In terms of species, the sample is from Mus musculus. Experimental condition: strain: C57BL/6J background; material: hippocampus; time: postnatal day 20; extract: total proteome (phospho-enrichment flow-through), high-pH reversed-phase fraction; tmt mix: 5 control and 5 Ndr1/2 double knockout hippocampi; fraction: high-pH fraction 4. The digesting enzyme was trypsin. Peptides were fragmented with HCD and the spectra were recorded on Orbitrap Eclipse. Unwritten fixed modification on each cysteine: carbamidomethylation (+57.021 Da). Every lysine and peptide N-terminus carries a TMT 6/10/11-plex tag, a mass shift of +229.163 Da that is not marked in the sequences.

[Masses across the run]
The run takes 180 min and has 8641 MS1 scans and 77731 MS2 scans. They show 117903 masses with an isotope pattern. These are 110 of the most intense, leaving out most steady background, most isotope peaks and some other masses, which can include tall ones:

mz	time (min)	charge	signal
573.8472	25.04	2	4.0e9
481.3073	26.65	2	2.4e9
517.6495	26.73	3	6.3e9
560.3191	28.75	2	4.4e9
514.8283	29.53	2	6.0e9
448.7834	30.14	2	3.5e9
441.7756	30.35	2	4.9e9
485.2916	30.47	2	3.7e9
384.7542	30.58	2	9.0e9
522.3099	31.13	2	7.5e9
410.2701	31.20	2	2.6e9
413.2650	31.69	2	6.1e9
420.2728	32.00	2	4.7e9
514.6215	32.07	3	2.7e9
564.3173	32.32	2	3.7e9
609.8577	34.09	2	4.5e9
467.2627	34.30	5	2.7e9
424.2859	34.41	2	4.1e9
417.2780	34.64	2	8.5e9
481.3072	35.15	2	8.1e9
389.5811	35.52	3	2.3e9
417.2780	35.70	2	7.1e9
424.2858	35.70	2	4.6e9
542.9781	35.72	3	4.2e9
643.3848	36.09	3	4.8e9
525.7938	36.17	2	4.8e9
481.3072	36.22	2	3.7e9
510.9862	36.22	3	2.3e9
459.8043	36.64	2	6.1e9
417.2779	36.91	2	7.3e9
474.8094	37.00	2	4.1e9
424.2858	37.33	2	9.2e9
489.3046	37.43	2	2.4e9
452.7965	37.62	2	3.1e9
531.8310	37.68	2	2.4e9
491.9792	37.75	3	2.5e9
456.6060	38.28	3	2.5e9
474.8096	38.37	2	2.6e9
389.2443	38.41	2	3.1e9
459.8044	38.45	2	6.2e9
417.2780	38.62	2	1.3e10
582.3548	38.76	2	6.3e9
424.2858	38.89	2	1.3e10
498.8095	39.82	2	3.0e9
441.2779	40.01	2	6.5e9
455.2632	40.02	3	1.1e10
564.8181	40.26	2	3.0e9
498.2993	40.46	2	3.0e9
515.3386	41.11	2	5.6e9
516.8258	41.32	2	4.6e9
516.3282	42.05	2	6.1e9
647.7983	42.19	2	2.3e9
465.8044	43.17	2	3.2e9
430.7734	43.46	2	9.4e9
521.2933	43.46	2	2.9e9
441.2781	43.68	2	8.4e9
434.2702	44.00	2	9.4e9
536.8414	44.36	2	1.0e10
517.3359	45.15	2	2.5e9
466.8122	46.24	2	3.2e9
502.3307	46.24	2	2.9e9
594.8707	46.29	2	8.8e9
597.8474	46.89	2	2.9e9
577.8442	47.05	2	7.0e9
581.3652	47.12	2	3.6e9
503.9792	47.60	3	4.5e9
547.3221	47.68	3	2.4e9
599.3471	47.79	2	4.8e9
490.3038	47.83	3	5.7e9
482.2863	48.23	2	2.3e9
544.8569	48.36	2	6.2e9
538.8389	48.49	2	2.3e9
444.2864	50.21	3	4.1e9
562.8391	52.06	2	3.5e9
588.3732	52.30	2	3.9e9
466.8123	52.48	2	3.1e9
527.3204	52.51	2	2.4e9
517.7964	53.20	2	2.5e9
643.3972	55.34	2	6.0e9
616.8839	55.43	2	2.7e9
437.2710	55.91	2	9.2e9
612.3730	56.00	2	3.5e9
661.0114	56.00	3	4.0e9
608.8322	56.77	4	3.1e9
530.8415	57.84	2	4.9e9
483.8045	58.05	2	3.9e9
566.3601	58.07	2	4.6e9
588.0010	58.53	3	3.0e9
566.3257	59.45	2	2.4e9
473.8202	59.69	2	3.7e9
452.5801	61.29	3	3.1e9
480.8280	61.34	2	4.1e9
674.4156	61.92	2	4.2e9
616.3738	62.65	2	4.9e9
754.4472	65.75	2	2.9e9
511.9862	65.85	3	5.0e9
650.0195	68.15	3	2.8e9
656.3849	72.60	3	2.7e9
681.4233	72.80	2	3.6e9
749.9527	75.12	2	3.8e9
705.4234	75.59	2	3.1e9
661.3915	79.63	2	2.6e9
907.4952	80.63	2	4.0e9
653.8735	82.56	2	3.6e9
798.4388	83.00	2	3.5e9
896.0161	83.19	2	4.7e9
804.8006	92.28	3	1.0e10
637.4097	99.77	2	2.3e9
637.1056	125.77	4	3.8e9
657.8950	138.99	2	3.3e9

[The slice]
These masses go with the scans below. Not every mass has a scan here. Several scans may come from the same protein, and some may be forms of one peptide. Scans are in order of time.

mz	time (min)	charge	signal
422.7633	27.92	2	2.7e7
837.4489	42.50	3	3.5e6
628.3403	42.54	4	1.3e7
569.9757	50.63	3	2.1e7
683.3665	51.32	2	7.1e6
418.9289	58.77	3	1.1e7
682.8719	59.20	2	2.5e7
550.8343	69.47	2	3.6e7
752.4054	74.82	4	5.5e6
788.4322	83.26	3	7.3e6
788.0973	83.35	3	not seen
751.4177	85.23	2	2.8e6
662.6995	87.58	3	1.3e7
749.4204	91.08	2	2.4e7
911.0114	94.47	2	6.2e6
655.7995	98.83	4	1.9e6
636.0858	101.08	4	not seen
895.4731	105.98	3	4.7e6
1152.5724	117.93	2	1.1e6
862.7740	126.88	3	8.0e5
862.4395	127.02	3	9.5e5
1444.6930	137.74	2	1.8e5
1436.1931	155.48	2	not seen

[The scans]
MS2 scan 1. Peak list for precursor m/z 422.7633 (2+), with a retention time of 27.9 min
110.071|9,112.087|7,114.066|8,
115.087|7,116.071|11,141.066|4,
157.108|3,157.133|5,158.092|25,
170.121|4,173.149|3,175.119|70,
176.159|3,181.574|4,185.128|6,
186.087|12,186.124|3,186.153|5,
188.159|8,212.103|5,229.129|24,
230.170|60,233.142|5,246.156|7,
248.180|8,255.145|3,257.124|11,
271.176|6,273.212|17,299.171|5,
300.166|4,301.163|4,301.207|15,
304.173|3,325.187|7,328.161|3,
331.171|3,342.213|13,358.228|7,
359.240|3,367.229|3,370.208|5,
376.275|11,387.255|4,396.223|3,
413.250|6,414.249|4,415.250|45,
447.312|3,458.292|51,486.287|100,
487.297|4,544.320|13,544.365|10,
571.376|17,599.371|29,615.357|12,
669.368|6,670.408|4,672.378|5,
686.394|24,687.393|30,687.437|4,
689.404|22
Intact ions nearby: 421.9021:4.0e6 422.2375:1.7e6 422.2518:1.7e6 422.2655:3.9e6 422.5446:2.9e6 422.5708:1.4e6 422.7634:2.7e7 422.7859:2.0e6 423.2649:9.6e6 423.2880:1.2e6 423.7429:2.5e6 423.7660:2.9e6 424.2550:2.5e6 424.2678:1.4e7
Putative peptide: AGGALAR
Posterior probability: 0.99
Could also be: none found
Protein: Protein shisa-6 (Shisa6, Q3UH99)
Labelled peaks: immonium R-NH3 (112.087), y1-H2O (157.108), internal AL-CO (157.133), y1-NH3 (158.092), y1 (175.119), internal AL (185.128), internal GGA (186.087), y2-NH3 (229.129), intact tag (230.170), y2 (246.156), a1 (273.212), internal GGAL (299.171), b1 (301.207), y3-NH3 (342.213), b2 (358.228), y3 (359.240), a3 (387.255), y4-NH3 (413.250), p-NH3 2+ (414.249), b3 (415.250), a4 (458.292), b4 (486.287), y5 (487.297), y6 (544.320), a5 (571.376), b5 (599.371), b6 (670.408)

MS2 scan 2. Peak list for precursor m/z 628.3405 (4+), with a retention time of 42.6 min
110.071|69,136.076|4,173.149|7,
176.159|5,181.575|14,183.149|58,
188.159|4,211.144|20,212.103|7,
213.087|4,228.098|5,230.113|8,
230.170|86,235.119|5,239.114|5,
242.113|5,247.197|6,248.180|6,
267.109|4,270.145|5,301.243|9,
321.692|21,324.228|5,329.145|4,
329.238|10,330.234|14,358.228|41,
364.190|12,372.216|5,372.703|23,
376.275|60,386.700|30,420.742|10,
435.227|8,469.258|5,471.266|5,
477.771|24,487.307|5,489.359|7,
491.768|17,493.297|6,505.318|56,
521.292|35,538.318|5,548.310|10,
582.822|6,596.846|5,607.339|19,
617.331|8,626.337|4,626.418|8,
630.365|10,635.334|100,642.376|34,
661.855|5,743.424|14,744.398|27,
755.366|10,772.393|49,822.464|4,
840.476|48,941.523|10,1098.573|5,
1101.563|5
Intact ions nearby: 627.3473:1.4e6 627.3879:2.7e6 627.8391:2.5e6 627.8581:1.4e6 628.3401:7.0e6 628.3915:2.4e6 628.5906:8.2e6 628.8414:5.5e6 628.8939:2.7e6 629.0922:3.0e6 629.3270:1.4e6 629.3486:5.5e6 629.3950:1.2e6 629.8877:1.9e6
Putative peptide: QYNHPILSSATQTPTHEK
Posterior probability: 0.99
Could also be: none found
Protein: Protein shisa-6 (Shisa6, Q3UH99)
Labelled peaks: immonium H (110.071), immonium Y (136.076), internal PI-CO (183.149), internal PI (211.144), internal TQ-H2O (212.103), internal TQ (230.113), intact tag (230.170), internal HP (235.119), internal TH (239.114), internal HE (267.109), y3 2+ (321.692), internal PIL (324.228), a1 (330.234), b1 (358.228), y4 2+ (372.216), y1 (376.275), b4 2+ (386.700), y5 2+ (420.742), b5 2+ (435.227), y6 2+ (471.266), y2-H2O (487.307), b6 2+ (491.768), a2 (493.297), y2 (505.318), b2 (521.292), b7 2+ (548.310), b8-H2O 2+ (582.822), a3 (607.339), b9-H2O 2+ (626.337), b3 (635.334), y3 (642.376), b10-H2O 2+ (661.855), y4 (743.424), a4 (744.398), b4-NH3 (755.366), b4 (772.393), y5-H2O (822.464), y5 (840.476), y6 (941.523)

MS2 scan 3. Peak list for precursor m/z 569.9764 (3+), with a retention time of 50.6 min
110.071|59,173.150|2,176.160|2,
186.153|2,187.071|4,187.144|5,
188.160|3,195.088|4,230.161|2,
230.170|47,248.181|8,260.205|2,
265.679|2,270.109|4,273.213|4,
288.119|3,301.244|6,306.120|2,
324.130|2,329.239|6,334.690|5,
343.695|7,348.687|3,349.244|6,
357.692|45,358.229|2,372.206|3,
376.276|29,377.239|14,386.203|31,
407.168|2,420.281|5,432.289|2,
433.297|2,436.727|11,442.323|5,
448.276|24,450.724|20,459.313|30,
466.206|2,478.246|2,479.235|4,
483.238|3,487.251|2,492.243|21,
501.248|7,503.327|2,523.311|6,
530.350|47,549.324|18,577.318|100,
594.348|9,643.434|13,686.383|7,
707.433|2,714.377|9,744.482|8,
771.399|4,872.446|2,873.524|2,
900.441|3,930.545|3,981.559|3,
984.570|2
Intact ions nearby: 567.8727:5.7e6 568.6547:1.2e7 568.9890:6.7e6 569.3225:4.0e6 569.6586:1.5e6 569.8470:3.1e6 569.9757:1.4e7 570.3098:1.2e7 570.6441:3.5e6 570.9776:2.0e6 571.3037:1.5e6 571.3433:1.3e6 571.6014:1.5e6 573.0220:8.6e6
Putative peptide: FAEHGETLAM(ox)K
Posterior probability: 0.99
Could also be: none found
Protein: N-alpha-acetyltransferase 15, NatA auxiliary subunit (Naa15, Q80UM3) (or a close relative)
Labelled peaks: immonium H (110.071), internal GE (187.071), internal HG (195.088), intact tag (230.170), internal GET-H2O (270.109), internal GET (288.119), internal EHG-H2O (306.120), internal EHG (324.130), b4-H2O 2+ (348.687), a1 (349.244), b4 2+ (357.692), y1 (376.276), b1 (377.239), b5 2+ (386.203), a2 (420.281), b2 (448.276), b6 2+ (450.724), y2-CH4SO (459.313), b7-H2O 2+ (492.243), b7 2+ (501.248), y2 (523.311), y3-CH4SO (530.350), a3 (549.324), b3 (577.318), y3 (594.348), y4-CH4SO (643.434), a4 (686.383), y4 (707.433), b4 (714.377), y5-CH4SO (744.482), b5 (771.399), a6 (872.446), y6-CH4SO (873.524), b6 (900.441), y7-CH4SO (930.545)

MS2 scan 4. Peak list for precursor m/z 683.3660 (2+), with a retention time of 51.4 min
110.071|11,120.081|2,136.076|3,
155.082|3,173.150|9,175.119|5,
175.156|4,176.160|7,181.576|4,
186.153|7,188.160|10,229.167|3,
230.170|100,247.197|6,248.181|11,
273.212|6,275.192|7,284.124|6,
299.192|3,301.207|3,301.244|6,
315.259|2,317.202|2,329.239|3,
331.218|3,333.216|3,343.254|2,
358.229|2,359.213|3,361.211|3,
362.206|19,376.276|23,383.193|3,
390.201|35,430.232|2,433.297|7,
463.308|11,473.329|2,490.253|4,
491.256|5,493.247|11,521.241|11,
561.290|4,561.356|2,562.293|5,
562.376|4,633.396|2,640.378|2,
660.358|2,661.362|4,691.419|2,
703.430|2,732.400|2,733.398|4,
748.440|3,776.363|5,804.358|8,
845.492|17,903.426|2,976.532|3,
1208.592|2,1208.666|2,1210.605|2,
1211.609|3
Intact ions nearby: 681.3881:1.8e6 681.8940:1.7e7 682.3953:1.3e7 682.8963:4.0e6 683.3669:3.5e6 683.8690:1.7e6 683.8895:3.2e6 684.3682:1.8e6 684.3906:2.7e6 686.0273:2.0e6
Putative peptide: CMPGEVSK
Posterior probability: 0.99
Could also be: none found
Protein: Nidogen-1 (Nid1, P10493)
Labelled peaks: intact tag (230.170), internal PGE (284.124), a1 (362.206), y1 (376.276), internal PGEV (383.193), b1 (390.201), y2 (463.308), a2 (493.247), b2 (521.241), y3 (562.376), y4 (691.419), y5 (748.440), a5 (776.363), b5 (804.358), y6 (845.492), b6 (903.426), y7 (976.532)

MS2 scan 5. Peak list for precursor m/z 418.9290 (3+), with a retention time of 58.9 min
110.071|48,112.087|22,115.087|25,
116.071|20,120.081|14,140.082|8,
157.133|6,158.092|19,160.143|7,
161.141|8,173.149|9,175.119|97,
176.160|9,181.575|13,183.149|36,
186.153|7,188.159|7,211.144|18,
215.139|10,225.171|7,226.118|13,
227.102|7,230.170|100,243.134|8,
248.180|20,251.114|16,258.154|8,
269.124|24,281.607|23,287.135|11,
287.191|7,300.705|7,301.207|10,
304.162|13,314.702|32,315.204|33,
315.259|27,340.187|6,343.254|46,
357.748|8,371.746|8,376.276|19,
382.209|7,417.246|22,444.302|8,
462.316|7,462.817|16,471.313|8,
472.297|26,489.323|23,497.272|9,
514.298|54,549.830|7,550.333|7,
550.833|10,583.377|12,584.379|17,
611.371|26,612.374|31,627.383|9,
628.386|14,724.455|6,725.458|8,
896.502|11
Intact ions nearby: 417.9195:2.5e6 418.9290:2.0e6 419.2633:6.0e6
Putative peptide: IERLPLER
Posterior probability: 0.99
Could also be: none found
Protein: Nidogen-1 (Nid1, P10493)
Labelled peaks: immonium R-NH3 (112.087), y1-NH3 (158.092), y1 (175.119), intact tag (230.170), y2-NH3 (287.135), y2 (304.162), b3 2+ (314.702), a1 (315.259), internal PLE (340.187), b1 (343.254), y3 (417.246), a2 (444.302), b2 (472.297), y4-NH3 (497.272), y4 (514.298), b3-NH3 (611.371), y5 (627.383), b4-NH3 (724.455)

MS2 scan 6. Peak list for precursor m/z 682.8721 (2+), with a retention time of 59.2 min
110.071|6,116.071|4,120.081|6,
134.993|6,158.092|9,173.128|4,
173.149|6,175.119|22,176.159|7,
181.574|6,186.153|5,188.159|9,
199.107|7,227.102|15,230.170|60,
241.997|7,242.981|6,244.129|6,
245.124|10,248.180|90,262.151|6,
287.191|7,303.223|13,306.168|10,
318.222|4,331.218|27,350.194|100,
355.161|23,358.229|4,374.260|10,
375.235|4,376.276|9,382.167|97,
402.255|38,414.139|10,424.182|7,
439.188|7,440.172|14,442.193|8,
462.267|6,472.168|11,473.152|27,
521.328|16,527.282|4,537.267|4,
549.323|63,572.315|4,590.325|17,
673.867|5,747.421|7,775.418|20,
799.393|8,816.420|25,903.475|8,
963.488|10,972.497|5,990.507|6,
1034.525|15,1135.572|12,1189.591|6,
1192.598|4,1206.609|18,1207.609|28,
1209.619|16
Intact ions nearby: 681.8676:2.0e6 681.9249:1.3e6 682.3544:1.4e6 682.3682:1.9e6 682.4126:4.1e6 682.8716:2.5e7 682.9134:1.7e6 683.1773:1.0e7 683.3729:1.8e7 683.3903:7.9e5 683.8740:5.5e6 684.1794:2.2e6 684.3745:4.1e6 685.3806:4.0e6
Putative peptide: TAFPEQSLSR
Posterior probability: 0.99
Could also be: none found
Protein: Protein shisa-6 (Shisa6, Q3UH99)
Labelled peaks: immonium F (120.081), y1-NH3 (158.092), y1 (175.119), intact tag (230.170), y2-NH3 (245.124), y2 (262.151), a1 (303.223), b1 (331.218), internal PEQ (355.161), a2 (374.260), y3 (375.235), b2 (402.255), internal PEQS (442.193), y4 (462.267), a3 (521.328), b3 (549.323), y5-H2O (572.315), y5 (590.325), p-H2O 2+ (673.867), a5 (747.421), b5 (775.418), y7-NH3 (799.393), y7 (816.420), b6 (903.475), y8 (963.488), b7-H2O (972.497), b7 (990.507), y9 (1034.525)

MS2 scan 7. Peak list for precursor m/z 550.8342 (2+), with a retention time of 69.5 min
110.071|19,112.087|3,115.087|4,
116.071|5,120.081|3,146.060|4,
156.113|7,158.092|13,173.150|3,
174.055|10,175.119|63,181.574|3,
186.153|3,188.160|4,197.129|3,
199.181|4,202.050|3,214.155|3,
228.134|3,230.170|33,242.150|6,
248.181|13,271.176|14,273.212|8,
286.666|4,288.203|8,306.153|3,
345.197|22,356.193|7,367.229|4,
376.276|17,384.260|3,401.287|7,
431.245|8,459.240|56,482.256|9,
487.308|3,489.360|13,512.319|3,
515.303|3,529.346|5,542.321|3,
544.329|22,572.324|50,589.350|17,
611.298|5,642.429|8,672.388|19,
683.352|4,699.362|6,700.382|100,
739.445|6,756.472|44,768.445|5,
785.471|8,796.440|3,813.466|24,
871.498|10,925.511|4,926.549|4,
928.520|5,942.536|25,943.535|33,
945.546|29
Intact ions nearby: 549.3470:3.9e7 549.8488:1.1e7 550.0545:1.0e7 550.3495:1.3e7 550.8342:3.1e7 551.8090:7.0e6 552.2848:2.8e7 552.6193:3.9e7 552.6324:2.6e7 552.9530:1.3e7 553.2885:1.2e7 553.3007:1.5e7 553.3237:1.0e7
Putative peptide: DNLQILR
Posterior probability: 0.99
Could also be: none found
Protein: N-alpha-acetyltransferase 15, NatA auxiliary subunit (Naa15, Q80UM3) (or a close relative)
Labelled peaks: immonium R-NH3 (112.087), y1-NH3 (158.092), y1 (175.119), internal LQ-CO (214.155), internal NL (228.134), intact tag (230.170), internal LQ (242.150), y2-NH3 (271.176), y2 (288.203), b1 (345.197), internal NLQ (356.193), y3-NH3 (384.260), y3 (401.287), a2 (431.245), b2 (459.240), y4-NH3 (512.319), y4 (529.346), p-NH3 2+ (542.321), a3 (544.329), b3 (572.324), y5 (642.429), a4 (672.388), b4-NH3 (683.352), b4 (700.382), y6-NH3 (739.445), y6 (756.472), a5 (785.471), b5-NH3 (796.440), b5 (813.466), b6 (926.549)

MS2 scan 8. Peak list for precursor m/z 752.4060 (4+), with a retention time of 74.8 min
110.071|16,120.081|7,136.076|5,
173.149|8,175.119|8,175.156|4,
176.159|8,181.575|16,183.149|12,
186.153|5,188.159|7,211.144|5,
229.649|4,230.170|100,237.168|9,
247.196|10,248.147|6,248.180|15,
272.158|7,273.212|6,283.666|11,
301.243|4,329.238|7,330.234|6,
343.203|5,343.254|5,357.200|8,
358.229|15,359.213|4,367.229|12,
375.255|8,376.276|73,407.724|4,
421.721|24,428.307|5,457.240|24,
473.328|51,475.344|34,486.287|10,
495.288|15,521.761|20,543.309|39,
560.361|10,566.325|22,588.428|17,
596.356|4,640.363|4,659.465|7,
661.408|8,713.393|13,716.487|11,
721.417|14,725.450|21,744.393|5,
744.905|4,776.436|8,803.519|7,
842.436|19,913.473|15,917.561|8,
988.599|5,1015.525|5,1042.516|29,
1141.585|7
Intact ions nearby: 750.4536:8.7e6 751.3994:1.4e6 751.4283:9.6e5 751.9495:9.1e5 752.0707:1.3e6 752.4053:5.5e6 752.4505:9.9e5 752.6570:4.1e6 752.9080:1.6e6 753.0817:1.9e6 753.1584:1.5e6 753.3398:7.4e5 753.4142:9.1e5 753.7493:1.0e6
Putative peptide: QQGPIPIAHCERETISAIDTSPK
Posterior probability: 0.90
Could also be: none found
Protein: Protein shisa-6 (Shisa6, Q3UH99)
Labelled peaks: immonium H (110.071), intact tag (230.170), y2 2+ (237.168), internal ISA (272.158), a1 (330.234), b1 (358.229), y1 (376.276), y2 (473.328), b2 (486.287), b3 (543.309), y3 (560.361), b4 (640.363), y4 (661.408), b18 3+ (744.393), y5 (776.436), b16-NH3 2+ (1015.525)

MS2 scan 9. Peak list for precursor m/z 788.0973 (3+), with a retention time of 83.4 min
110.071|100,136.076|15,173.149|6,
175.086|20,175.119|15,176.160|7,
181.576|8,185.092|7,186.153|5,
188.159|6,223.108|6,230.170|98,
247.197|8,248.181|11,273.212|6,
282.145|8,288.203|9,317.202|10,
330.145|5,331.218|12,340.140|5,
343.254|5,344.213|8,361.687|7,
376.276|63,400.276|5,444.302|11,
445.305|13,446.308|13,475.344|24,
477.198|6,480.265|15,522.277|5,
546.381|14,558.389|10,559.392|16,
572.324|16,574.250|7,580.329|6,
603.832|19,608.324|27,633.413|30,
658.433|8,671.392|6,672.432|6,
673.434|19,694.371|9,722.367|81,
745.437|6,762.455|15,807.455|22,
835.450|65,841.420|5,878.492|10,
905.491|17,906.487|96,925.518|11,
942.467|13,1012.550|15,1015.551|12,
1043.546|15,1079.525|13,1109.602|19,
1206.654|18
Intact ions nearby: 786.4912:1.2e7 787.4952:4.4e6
Putative peptide: SYQNLAHLPPSYESAVK
Posterior probability: 0.99
Could also be: none found
Protein: Protein shisa-6 (Shisa6, Q3UH99)
Labelled peaks: immonium H (110.071), immonium Y (136.076), internal PS (185.092), intact tag (230.170), internal PPS (282.145), b1 (317.202), y1 (376.276), y2 (475.344), internal PSYE (477.198), b2 (480.265), b7 2+ (522.277), y3 (546.381), internal PPSYE (574.250), a3 (580.329), y9 2+ (603.832), b3 (608.324), y4 (633.413), a4 (694.371), b4 (722.367), y5 (762.455), a5 (807.455), b5 (835.450), a6 (878.492), b6 (906.487), y6 (925.518), y7 (1012.550), a7 (1015.551), b7 (1043.546), y8 (1109.602), y9 (1206.654)

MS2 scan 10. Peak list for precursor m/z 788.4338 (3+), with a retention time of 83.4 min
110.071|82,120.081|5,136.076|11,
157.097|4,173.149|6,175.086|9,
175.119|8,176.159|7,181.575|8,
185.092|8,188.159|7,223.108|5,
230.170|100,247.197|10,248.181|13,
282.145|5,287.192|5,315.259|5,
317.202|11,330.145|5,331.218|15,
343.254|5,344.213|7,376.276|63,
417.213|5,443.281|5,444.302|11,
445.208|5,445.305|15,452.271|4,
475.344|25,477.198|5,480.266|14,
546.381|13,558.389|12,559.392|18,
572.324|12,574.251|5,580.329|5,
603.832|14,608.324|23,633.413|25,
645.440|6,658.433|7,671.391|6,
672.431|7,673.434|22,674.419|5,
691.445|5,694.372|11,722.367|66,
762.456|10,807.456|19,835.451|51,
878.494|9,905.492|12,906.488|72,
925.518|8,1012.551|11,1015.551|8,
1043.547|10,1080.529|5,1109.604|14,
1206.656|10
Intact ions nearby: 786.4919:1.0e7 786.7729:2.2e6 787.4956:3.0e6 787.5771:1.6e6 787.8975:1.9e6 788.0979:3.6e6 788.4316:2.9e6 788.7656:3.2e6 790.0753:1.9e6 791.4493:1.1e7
Putative peptide: SYQNLAHLPPSYESAVK as its M+1 isotope
Posterior probability: 0.99
Could also be: none found
Protein: Protein shisa-6 (Shisa6, Q3UH99)
Labelled peaks: immonium H (110.071), immonium Y (136.076), internal PS-CO (157.097), internal PS (185.092), intact tag (230.170), internal PPS (282.145), b1 (317.202), y1 (376.276), internal PPSY (445.208), a2 (452.271), y2 (475.344), internal PSYE (477.198), b2 (480.266), y3 (546.381), internal PPSYE (574.251), a3 (580.329), y9 2+ (603.832), b3 (608.324), y4 (633.413), a4 (694.372), b4 (722.367), y5 (762.456), a5 (807.456), b5 (835.451), a6 (878.494), b6 (906.488), y6 (925.518), y7 (1012.551), a7 (1015.551), b7 (1043.547), y8 (1109.604), y9 (1206.656)

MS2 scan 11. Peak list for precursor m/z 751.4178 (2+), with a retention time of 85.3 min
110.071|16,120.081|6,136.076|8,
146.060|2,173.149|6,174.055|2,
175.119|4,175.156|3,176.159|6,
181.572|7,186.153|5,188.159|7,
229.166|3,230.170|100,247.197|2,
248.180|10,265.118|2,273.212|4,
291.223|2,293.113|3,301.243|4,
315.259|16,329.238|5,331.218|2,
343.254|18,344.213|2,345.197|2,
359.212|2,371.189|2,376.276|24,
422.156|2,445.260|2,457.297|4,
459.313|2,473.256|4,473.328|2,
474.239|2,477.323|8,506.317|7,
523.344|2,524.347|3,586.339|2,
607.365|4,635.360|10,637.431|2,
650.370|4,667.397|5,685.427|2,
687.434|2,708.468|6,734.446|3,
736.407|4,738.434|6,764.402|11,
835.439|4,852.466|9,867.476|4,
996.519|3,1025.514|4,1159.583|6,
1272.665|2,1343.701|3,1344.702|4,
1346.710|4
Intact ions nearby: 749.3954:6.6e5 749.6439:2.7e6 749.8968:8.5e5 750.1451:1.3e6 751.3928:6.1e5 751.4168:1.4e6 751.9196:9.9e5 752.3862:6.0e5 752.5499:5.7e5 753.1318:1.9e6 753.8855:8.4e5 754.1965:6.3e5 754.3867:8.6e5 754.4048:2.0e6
Putative peptide: IYEEAW(kyn)TK
Posterior probability: 0.90
Could also be: none found
Protein: N-alpha-acetyltransferase 15, NatA auxiliary subunit (Naa15, Q80UM3)
Labelled peaks: immonium Y (136.076), intact tag (230.170), a1 (315.259), b1 (343.254), y1 (376.276), internal YEE (422.156), y2-H2O (459.313), y2 (477.323), b2 (506.317), a3 (607.365), b3 (635.360), y3-NH3 (650.370), y3 (667.397), a4 (736.407), y4 (738.434), b4 (764.402), b5 (835.439), y5 (867.476), y6 (996.519), b6 (1025.514), y7 (1159.583)

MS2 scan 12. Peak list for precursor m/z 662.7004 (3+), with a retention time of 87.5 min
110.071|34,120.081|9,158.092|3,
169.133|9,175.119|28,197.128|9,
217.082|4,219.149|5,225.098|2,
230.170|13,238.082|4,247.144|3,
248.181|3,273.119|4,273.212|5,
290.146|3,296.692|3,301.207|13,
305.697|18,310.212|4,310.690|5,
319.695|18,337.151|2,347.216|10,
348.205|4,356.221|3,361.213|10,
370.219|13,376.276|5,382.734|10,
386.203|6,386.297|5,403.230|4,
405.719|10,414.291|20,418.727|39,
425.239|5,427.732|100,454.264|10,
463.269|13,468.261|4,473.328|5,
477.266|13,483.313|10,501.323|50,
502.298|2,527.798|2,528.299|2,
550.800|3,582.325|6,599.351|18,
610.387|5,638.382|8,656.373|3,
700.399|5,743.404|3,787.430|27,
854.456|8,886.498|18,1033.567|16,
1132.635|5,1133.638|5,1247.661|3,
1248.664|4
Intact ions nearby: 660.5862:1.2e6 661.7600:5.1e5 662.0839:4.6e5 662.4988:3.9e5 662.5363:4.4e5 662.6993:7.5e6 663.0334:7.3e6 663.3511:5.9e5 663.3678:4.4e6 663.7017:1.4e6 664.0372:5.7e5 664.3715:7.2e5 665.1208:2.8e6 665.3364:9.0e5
Putative peptide: AISHTDVFVSTPVLDR
Posterior probability: 0.99
Could also be: none found
Protein: Protein shisa-6 (Shisa6, Q3UH99)
Labelled peaks: immonium H (110.071), immonium F (120.081), y1-NH3 (158.092), internal PV-CO (169.133), y1 (175.119), internal PV (197.128), internal TD (217.082), internal VF-CO (219.149), internal SH (225.098), intact tag (230.170), internal VF (247.144), y2-NH3 (273.119), a1 (273.212), y2 (290.146), b1 (301.207), internal PVL (310.212), b4-H2O 2+ (310.690), b4 2+ (319.695), b5-H2O 2+ (361.213), b5 2+ (370.219), y3-NH3 (386.203), a2 (386.297), y3 (403.230), b2 (414.291), b6-H2O 2+ (418.727), internal PVLD (425.239), b6 2+ (427.732), b7-H2O 2+ (468.261), a3 (473.328), b7 2+ (477.266), b3-H2O (483.313), b3 (501.323), y4 (502.298), b8 2+ (550.800), y5-NH3 (582.325), y5 (599.351), a4 (610.387), b4 (638.382), y6 (700.399), y7 (787.430), b6 (854.456), y8 (886.498), y9 (1033.567), y10 (1132.635), y10 isotope (1133.638), y11 (1247.661), y11 isotope (1248.664)

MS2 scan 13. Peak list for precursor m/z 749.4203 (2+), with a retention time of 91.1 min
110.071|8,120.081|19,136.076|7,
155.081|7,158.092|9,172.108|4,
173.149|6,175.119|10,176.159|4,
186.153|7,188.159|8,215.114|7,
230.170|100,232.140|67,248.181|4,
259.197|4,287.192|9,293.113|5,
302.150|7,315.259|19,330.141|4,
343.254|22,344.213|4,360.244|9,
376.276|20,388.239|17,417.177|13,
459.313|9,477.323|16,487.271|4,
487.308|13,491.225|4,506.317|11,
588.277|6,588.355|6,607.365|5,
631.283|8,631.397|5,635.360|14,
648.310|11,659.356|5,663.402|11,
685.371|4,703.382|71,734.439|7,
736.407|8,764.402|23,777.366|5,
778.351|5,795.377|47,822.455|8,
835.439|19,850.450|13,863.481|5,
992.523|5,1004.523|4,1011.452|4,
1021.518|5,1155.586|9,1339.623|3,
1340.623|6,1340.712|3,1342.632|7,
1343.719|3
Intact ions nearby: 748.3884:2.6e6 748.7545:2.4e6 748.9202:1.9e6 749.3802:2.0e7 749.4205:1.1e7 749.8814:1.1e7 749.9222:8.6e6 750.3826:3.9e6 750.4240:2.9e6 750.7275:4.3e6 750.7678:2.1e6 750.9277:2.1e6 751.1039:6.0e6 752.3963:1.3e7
Compared with scan 11, the neutral mass is about 4.00 Da lighter. Shared peaks include that scan's b1, b2, b3, b4, b5, y1 and y2. Moved by the same mass: scan 11's b6 to 1021.518, y3 to 663.402, y4 to 734.439, y5 to 863.481, y6 to 992.523.
Putative peptide: IYEEAWTK
Posterior probability: 0.99
Could also be: none found
Protein: N-alpha-acetyltransferase 15, NatA auxiliary subunit (Naa15, Q80UM3)
Labelled peaks: immonium Y (136.076), intact tag (230.170), a1 (315.259), b1 (343.254), y1 (376.276), y2-H2O (459.313), y2 (477.323), b2 (506.317), a3 (607.365), b3 (635.360), y3 (663.402), y4 (734.439), a4 (736.407), b4 (764.402), b5 (835.439), y5 (863.481), y6 (992.523), b6 (1021.518), y7 (1155.586)
Probably mixed in: GTVTDFPGFDGR, charge 2, m/z 749.38; its peaks: y1 (175.119), y2 (232.140), b2 (388.239), b3 (487.308), b4 (588.355), y6 (648.310), b5 (703.382), y7 (795.377), b6 (850.450), b8 (1004.523), y9 (1011.452)

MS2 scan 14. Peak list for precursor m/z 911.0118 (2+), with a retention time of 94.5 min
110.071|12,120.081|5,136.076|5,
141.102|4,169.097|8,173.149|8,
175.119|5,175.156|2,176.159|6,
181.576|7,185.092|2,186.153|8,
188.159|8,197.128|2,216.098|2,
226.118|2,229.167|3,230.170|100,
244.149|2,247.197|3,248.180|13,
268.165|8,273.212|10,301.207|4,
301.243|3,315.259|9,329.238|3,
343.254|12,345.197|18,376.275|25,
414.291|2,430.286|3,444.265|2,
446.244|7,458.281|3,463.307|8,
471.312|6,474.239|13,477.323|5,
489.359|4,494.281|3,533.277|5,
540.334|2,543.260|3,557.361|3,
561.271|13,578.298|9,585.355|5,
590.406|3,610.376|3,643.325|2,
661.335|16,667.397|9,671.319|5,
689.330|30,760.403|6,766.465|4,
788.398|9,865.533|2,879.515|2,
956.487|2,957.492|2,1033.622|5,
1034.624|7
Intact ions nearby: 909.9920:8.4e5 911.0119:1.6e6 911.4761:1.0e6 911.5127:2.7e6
Putative peptide: DESQVPAVVGFSK
Posterior probability: 0.99
Could also be: none found
Protein: Nidogen-1 (Nid1, P10493)
Labelled peaks: immonium F (120.081), intact tag (230.170), internal VPA (268.165), b1 (345.197), y1 (376.275), a2 (446.244), y2 (463.307), b2 (474.239), a3 (533.277), b3-H2O (543.260), b3 (561.271), y3 (610.376), a4 (661.335), y4 (667.397), b4-H2O (671.319), b4 (689.330), a5 (760.403), y5 (766.465), b5 (788.398), y6 (865.533), b7 (956.487), b7 isotope (957.492), y8 (1033.622)

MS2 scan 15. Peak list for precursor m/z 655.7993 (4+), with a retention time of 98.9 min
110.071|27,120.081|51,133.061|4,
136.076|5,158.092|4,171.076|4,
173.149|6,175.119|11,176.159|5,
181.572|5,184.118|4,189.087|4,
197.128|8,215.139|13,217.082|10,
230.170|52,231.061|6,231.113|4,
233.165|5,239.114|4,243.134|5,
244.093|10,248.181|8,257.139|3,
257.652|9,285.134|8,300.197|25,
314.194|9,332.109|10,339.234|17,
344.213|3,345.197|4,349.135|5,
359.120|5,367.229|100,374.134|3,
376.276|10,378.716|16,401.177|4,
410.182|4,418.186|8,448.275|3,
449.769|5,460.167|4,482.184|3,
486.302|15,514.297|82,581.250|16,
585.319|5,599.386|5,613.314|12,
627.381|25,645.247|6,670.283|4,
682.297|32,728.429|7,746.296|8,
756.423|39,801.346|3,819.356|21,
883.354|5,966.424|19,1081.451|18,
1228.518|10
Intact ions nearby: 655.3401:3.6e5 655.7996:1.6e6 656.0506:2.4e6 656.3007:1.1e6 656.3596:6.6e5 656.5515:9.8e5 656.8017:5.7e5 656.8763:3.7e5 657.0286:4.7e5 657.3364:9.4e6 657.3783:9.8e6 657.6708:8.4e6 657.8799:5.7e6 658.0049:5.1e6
Putative peptide: HFIEITDDQFDFHTYCM(ox)R
Posterior probability: 0.60
Could also be: HFLEITDDQFDFHTYCM(ox)R (confidence 0.35)
Protein: N-alpha-acetyltransferase 15, NatA auxiliary subunit (Naa15, Q80UM3) (or a close relative)
Labelled peaks for the first candidate: immonium H (110.071), immonium F (120.081), immonium Y (136.076), y1-NH3 (158.092), y1 (175.119), b1 2+ (184.118), internal TD-CO (189.087), internal IT-H2O (197.128), internal IT (215.139), internal TD (217.082), intact tag (230.170), internal DD (231.061), internal HT (239.114), internal IE (243.134), internal DQ (244.093), internal FH-CO (257.139), b2 2+ (257.652), internal FH (285.134), b3 2+ (314.194), internal TDD (332.109), a1 (339.234), internal DDQ (359.120), b1 (367.229), b4 2+ (378.716), y3-CH4SO (418.186), internal TDDQ (460.167), y3 (482.184), a2 (486.302), b2 (514.297), y4-CH4SO (581.250), a3 (599.386), b3 (627.381), y4 (645.247), y5-CH4SO (682.297), a4 (728.429), y5 (746.296), b4 (756.423), y6-CH4SO (819.356), y6 (883.354), y7-CH4SO (966.424), y8-CH4SO (1081.451), y9-CH4SO (1228.518)

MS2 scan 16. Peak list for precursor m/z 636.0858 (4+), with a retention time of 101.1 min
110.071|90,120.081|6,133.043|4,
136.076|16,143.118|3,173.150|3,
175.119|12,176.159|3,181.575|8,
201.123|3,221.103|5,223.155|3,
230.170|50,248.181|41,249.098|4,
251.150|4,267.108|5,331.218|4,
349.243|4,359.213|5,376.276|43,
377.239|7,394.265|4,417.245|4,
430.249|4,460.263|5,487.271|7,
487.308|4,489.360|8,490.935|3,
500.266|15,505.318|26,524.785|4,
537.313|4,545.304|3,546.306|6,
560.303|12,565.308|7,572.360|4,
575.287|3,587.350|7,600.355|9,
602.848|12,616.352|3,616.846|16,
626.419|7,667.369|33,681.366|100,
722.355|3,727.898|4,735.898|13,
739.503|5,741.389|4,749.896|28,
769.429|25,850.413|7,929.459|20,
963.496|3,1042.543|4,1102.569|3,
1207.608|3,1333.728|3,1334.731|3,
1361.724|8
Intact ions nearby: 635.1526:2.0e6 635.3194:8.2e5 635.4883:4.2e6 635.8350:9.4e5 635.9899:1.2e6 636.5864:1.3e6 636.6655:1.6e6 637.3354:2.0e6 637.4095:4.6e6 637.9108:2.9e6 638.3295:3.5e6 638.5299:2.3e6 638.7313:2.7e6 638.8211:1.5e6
Putative peptide: EAGLYREALEHLCTYEK as its M+1 isotope
Posterior probability: 0.99
Could also be: none found
Protein: N-alpha-acetyltransferase 15, NatA auxiliary subunit (Naa15, Q80UM3)
Labelled peaks: immonium H (110.071), immonium C(cam) (133.043), immonium Y (136.076), internal HL-CO (223.155), intact tag (230.170), internal EH-H2O (249.098), internal HL (251.150), internal EH (267.108), a1 (331.218), b1 (359.213), y1 (376.276), b2 (430.249), b6 2+ (460.263), b3 (487.271), y2-H2O (487.308), b11 3+ (500.266), y2 (505.318), b7 2+ (524.785), b8 2+ (560.303), a4 (572.360), b4 (600.355), b9 2+ (616.846), b10 2+ (681.366), b16 3+ (722.355), b11-NH3 2+ (741.389), b11 2+ (749.896), y4 (769.429), y5 (929.459), y6 (1042.543), b8-NH3 (1102.569), a10 (1333.728), a10 isotope (1334.731), b10 (1361.724)

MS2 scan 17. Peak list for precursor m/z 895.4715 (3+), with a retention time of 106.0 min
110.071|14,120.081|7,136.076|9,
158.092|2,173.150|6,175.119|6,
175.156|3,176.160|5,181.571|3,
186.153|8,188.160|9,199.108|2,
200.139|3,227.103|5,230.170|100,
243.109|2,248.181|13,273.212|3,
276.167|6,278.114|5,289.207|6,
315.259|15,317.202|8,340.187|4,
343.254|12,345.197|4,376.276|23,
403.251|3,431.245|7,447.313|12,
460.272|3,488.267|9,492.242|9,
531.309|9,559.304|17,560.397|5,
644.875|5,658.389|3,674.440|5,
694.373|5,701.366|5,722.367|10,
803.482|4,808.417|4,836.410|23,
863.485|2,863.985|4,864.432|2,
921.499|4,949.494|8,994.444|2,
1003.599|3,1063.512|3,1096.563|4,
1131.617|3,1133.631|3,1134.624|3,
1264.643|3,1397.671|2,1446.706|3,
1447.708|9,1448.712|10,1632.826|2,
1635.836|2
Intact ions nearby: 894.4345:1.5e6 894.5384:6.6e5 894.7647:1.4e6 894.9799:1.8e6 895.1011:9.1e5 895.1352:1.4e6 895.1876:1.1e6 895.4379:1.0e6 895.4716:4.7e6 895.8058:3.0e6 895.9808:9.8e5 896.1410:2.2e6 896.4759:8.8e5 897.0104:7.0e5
Putative peptide: SNGAYNIFANDRESIENLAK
Posterior probability: 0.99
Could also be: none found
Protein: Nidogen-1 (Nid1, P10493)
Labelled peaks: immonium F (120.081), immonium Y (136.076), intact tag (230.170), internal NGA (243.109), a1 (289.207), b1 (317.202), y1 (376.276), a2 (403.251), b2 (431.245), y2 (447.313), a3 (460.272), b3 (488.267), a4 (531.309), b4 (559.304), y3 (560.397), y9 2+ (644.875), y4 (674.440), a5 (694.373), b5 (722.367), y5 (803.482), a6 (808.417), b6 (836.410), a7 (921.499), b7 (949.494), y7 (1003.599), b8 (1096.563)

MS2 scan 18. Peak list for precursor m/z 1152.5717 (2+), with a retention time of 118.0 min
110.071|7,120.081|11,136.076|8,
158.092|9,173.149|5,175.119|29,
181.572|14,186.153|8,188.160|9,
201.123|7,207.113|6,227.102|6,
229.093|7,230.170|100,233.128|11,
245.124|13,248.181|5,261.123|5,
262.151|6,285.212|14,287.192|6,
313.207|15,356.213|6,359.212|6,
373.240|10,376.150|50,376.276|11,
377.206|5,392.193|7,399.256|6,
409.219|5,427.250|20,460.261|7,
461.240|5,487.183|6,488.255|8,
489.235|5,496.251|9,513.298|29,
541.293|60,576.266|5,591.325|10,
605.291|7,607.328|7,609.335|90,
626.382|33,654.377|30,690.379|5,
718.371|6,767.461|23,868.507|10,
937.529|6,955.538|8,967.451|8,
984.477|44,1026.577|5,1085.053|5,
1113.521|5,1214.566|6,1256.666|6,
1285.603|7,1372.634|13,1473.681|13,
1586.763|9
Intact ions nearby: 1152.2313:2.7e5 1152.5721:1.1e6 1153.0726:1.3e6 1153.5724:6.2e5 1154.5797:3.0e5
Putative peptide: M(ox)NNILTSATEPYDLSFSR
Posterior probability: 0.99
Could also be: none found
Protein: Protein shisa-6 (Shisa6, Q3UH99)
Labelled peaks: immonium F (120.081), immonium Y (136.076), y1-NH3 (158.092), y1 (175.119), intact tag (230.170), y2-NH3 (245.124), y2 (262.151), internal PYD (376.150), b1 (377.206), y3-NH3 (392.193), y3 (409.219), b2-CH4SO (427.250), internal PYDL (489.235), y4 (496.251), b3-CH4SO (541.293), internal PYDLS (576.266), y5-H2O (591.325), b3 (605.291), y5 (609.335), b4-CH4SO (654.377), a4 (690.379), b4 (718.371), b5-CH4SO (767.461), b6-CH4SO (868.507), b7-CH4SO (955.538), y8-NH3 (967.451), y8 (984.477), b8-CH4SO (1026.577), y9 (1113.521), y10 (1214.566), b10-CH4SO (1256.666), y11 (1285.603), y12 (1372.634), y13 (1473.681), y14 (1586.763)

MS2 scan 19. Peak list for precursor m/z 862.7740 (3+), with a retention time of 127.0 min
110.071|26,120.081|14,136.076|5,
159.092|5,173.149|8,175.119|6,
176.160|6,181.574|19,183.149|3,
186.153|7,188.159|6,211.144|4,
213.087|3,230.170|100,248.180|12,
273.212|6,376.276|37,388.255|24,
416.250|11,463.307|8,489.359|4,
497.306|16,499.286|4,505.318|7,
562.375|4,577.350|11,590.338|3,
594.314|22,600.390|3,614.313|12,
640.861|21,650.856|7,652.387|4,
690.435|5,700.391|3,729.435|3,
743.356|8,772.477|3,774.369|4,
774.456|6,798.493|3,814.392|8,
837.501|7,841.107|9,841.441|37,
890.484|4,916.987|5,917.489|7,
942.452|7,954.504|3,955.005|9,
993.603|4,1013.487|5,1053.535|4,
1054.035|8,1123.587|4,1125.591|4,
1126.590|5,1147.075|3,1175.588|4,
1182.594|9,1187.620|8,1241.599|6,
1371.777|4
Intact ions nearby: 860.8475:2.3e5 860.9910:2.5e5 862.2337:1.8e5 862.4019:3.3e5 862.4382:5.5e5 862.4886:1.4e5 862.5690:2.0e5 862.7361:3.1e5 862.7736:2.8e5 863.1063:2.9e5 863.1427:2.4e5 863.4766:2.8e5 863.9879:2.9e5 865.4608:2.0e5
Putative peptide: WM(ox)DEAQALDTADRFINSK as its M+1 isotope
Posterior probability: 0.98
Could also be: none found
Protein: N-alpha-acetyltransferase 15, NatA auxiliary subunit (Naa15, Q80UM3)
Labelled peaks: immonium F (120.081), immonium W (159.092), intact tag (230.170), y1 (376.276), a1 (388.255), b1 (416.250), y2 (463.307), y6 2+ (497.306), b2-CH4SO (499.286), y3 (577.350), y8 2+ (590.338), b3-CH4SO (614.313), y9 2+ (640.861), y4 (690.435), b4-CH4SO (743.356), b5-CH4SO (814.392), y5 (837.501), p-CH4SO 3+ (841.107), p-CH4SO 3+ isotope (841.441), b6-CH4SO (942.452), y15 2+ (954.504), y15 2+ isotope (955.005), y6 (993.603), b7-CH4SO (1013.487), b9-CH4SO (1241.599)

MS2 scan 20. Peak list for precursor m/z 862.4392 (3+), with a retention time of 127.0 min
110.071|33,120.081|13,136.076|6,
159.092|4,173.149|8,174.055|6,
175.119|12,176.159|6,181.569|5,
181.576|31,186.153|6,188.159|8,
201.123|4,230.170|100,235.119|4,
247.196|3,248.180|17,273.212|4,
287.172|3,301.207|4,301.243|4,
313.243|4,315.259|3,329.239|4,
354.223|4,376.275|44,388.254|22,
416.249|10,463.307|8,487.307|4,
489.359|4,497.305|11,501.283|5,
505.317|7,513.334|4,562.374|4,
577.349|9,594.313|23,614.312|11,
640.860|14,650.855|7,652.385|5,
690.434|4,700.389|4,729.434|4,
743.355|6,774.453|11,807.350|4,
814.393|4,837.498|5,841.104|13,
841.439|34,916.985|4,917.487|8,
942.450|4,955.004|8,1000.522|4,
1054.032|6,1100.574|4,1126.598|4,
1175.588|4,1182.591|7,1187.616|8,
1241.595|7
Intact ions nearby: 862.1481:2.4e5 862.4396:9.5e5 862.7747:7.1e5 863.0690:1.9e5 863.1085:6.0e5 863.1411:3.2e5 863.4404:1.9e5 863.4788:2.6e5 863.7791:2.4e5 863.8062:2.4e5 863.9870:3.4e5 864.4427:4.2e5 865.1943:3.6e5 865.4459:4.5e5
Putative peptide: WM(ox)DEAQALDTADRFINSK
Posterior probability: 0.99
Could also be: none found
Protein: N-alpha-acetyltransferase 15, NatA auxiliary subunit (Naa15, Q80UM3)
Labelled peaks: immonium F (120.081), immonium W (159.092), intact tag (230.170), y1 (376.275), a1 (388.254), b1 (416.249), y2 (463.307), y6 2+ (497.305), y3 (577.349), b3-CH4SO (614.312), y9 2+ (640.860), y4 (690.434), b4-CH4SO (743.355), b4 (807.350), b5-CH4SO (814.393), y5 (837.498), p-CH4SO 3+ (841.104), p-CH4SO 3+ isotope (841.439), b6-CH4SO (942.450), b9-CH4SO (1241.595)

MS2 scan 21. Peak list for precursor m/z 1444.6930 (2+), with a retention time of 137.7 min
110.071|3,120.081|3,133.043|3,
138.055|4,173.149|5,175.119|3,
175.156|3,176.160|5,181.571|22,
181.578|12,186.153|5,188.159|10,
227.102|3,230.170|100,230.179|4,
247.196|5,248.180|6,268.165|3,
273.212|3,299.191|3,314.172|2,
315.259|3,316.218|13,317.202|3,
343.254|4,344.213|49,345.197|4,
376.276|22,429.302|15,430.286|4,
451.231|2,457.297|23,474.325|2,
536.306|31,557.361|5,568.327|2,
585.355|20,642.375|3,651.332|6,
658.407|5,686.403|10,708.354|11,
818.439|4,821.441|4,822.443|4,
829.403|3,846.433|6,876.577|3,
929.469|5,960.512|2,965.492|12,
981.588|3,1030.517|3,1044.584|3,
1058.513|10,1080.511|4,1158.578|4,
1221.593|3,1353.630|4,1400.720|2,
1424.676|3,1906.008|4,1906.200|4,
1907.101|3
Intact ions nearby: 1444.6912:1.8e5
Putative peptide: NLQTCM(ox)EVLEALCDGSLGDCK as its M+1 isotope
Posterior probability: 0.99
Could also be: none found
Protein: N-alpha-acetyltransferase 15, NatA auxiliary subunit (Naa15, Q80UM3)
Labelled peaks: immonium C(cam) (133.043), intact tag (230.170), internal LEA (314.172), a1 (316.218), b1 (344.213), y1 (376.276), a2 (429.302), b2 (457.297), y2 (536.306), a3 (557.361), b3-NH3 (568.327), b3 (585.355), y3 (651.332), a4 (658.407), b4 (686.403), y4 (708.354), a5 (818.439), y5 (821.441), y5 isotope (822.443), b5-NH3 (829.403), b5 (846.433), b6-CH4SO (929.469), y7 (965.492), b7-CH4SO (1058.513), y8 (1080.511), y10 (1353.630), y11 (1424.676)

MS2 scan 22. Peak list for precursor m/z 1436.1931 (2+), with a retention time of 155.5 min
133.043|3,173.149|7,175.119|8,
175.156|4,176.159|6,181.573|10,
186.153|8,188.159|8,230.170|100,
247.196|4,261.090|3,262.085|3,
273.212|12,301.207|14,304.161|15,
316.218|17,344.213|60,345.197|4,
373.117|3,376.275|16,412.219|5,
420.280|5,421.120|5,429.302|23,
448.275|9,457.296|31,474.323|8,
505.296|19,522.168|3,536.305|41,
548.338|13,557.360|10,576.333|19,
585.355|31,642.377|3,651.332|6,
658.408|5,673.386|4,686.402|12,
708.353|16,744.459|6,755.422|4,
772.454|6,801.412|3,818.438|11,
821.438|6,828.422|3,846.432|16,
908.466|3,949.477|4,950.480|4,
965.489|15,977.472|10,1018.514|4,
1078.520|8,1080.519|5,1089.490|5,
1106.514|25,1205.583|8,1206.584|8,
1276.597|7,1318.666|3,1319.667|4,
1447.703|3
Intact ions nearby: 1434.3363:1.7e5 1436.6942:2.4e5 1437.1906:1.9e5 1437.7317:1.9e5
Putative peptide: NLQTCMEVLEALCDGSLGDCK
Posterior probability: 0.99
Could also be: none found
Protein: N-alpha-acetyltransferase 15, NatA auxiliary subunit (Naa15, Q80UM3)
Labelled peaks: immonium C(cam) (133.043), intact tag (230.170), internal ME (261.090), internal TC (262.085), a1 (316.218), b1 (344.213), y1 (376.275), internal CME (421.120), a2 (429.302), b2 (457.296), internal TCME (522.168), y2 (536.305), a3 (557.360), b3 (585.355), y3 (651.332), a4 (658.408), b4 (686.402), y4 (708.353), a5 (818.438), y5 (821.438), b5-H2O (828.422), b5 (846.432), y6 (908.466), a6 (949.477), a6 isotope (950.480), y7 (965.489), b6 (977.472), a7 (1078.520), y8 (1080.519), b7-NH3 (1089.490), b7 (1106.514), b8 (1205.583), b8 isotope (1206.584), b9 (1318.666), b9 isotope (1319.667), b10 (1447.703)

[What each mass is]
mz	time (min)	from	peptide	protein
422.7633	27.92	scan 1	AGGALAR	Shisa6
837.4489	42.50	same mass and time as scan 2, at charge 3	QYNHPILSSATQTPTHEK	Shisa6
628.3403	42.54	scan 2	QYNHPILSSATQTPTHEK	Shisa6
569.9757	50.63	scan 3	FAEHGETLAM(ox)K	Naa15 (or a close relative)
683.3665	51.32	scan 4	CMPGEVSK	Nid1
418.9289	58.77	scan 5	IERLPLER	Nid1
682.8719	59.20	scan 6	TAFPEQSLSR	Shisa6
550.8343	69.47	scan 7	DNLQILR	Naa15 (or a close relative)
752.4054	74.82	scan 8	QQGPIPIAHCERETISAIDTSPK	Shisa6
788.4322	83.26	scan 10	SYQNLAHLPPSYESAVK as its M+1 isotope	Shisa6
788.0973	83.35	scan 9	SYQNLAHLPPSYESAVK	Shisa6
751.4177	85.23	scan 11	IYEEAW(kyn)TK	Naa15
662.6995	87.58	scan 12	AISHTDVFVSTPVLDR	Shisa6
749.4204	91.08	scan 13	IYEEAWTK	Naa15
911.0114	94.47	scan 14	DESQVPAVVGFSK	Nid1
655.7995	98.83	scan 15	HFIEITDDQFDFHTYCM(ox)R (I or L uncertain)	Naa15 (or a close relative)
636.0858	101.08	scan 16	EAGLYREALEHLCTYEK as its M+1 isotope	Naa15
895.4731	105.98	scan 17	SNGAYNIFANDRESIENLAK	Nid1
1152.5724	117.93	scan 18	M(ox)NNILTSATEPYDLSFSR	Shisa6
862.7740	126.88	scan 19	WM(ox)DEAQALDTADRFINSK as its M+1 isotope	Naa15
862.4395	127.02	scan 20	WM(ox)DEAQALDTADRFINSK	Naa15
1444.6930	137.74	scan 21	NLQTCM(ox)EVLEALCDGSLGDCK as its M+1 isotope	Naa15
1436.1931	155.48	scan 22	NLQTCMEVLEALCDGSLGDCK	Naa15

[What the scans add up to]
- Scans 1, 2, 6, 8, 9, 10, 12 and 18: 7 peptides of Protein shisa-6 (Shisa6, Q3UH99). These scans cover residues 50-56, 227-249, 276-293, 296-330 and 438-463 of its 525 residues.
- Scans 3, 7, 11, 13, 15, 16, 19, 20, 21 and 22: 7 peptides of N-alpha-acetyltransferase 15, NatA auxiliary subunit (Naa15, Q80UM3). These scans cover residues 42-52, 112-118, 202-218, 279-286, 430-447, 514-531 and 797-817 of its 865 residues. 3 of the peptides could also come from a close relative.
- Scans 4, 5, 14 and 17: 4 peptides of Nidogen-1 (Nid1, P10493). These scans cover residues 211-223, 232-251, 837-844 and 952-959 of its 1245 residues.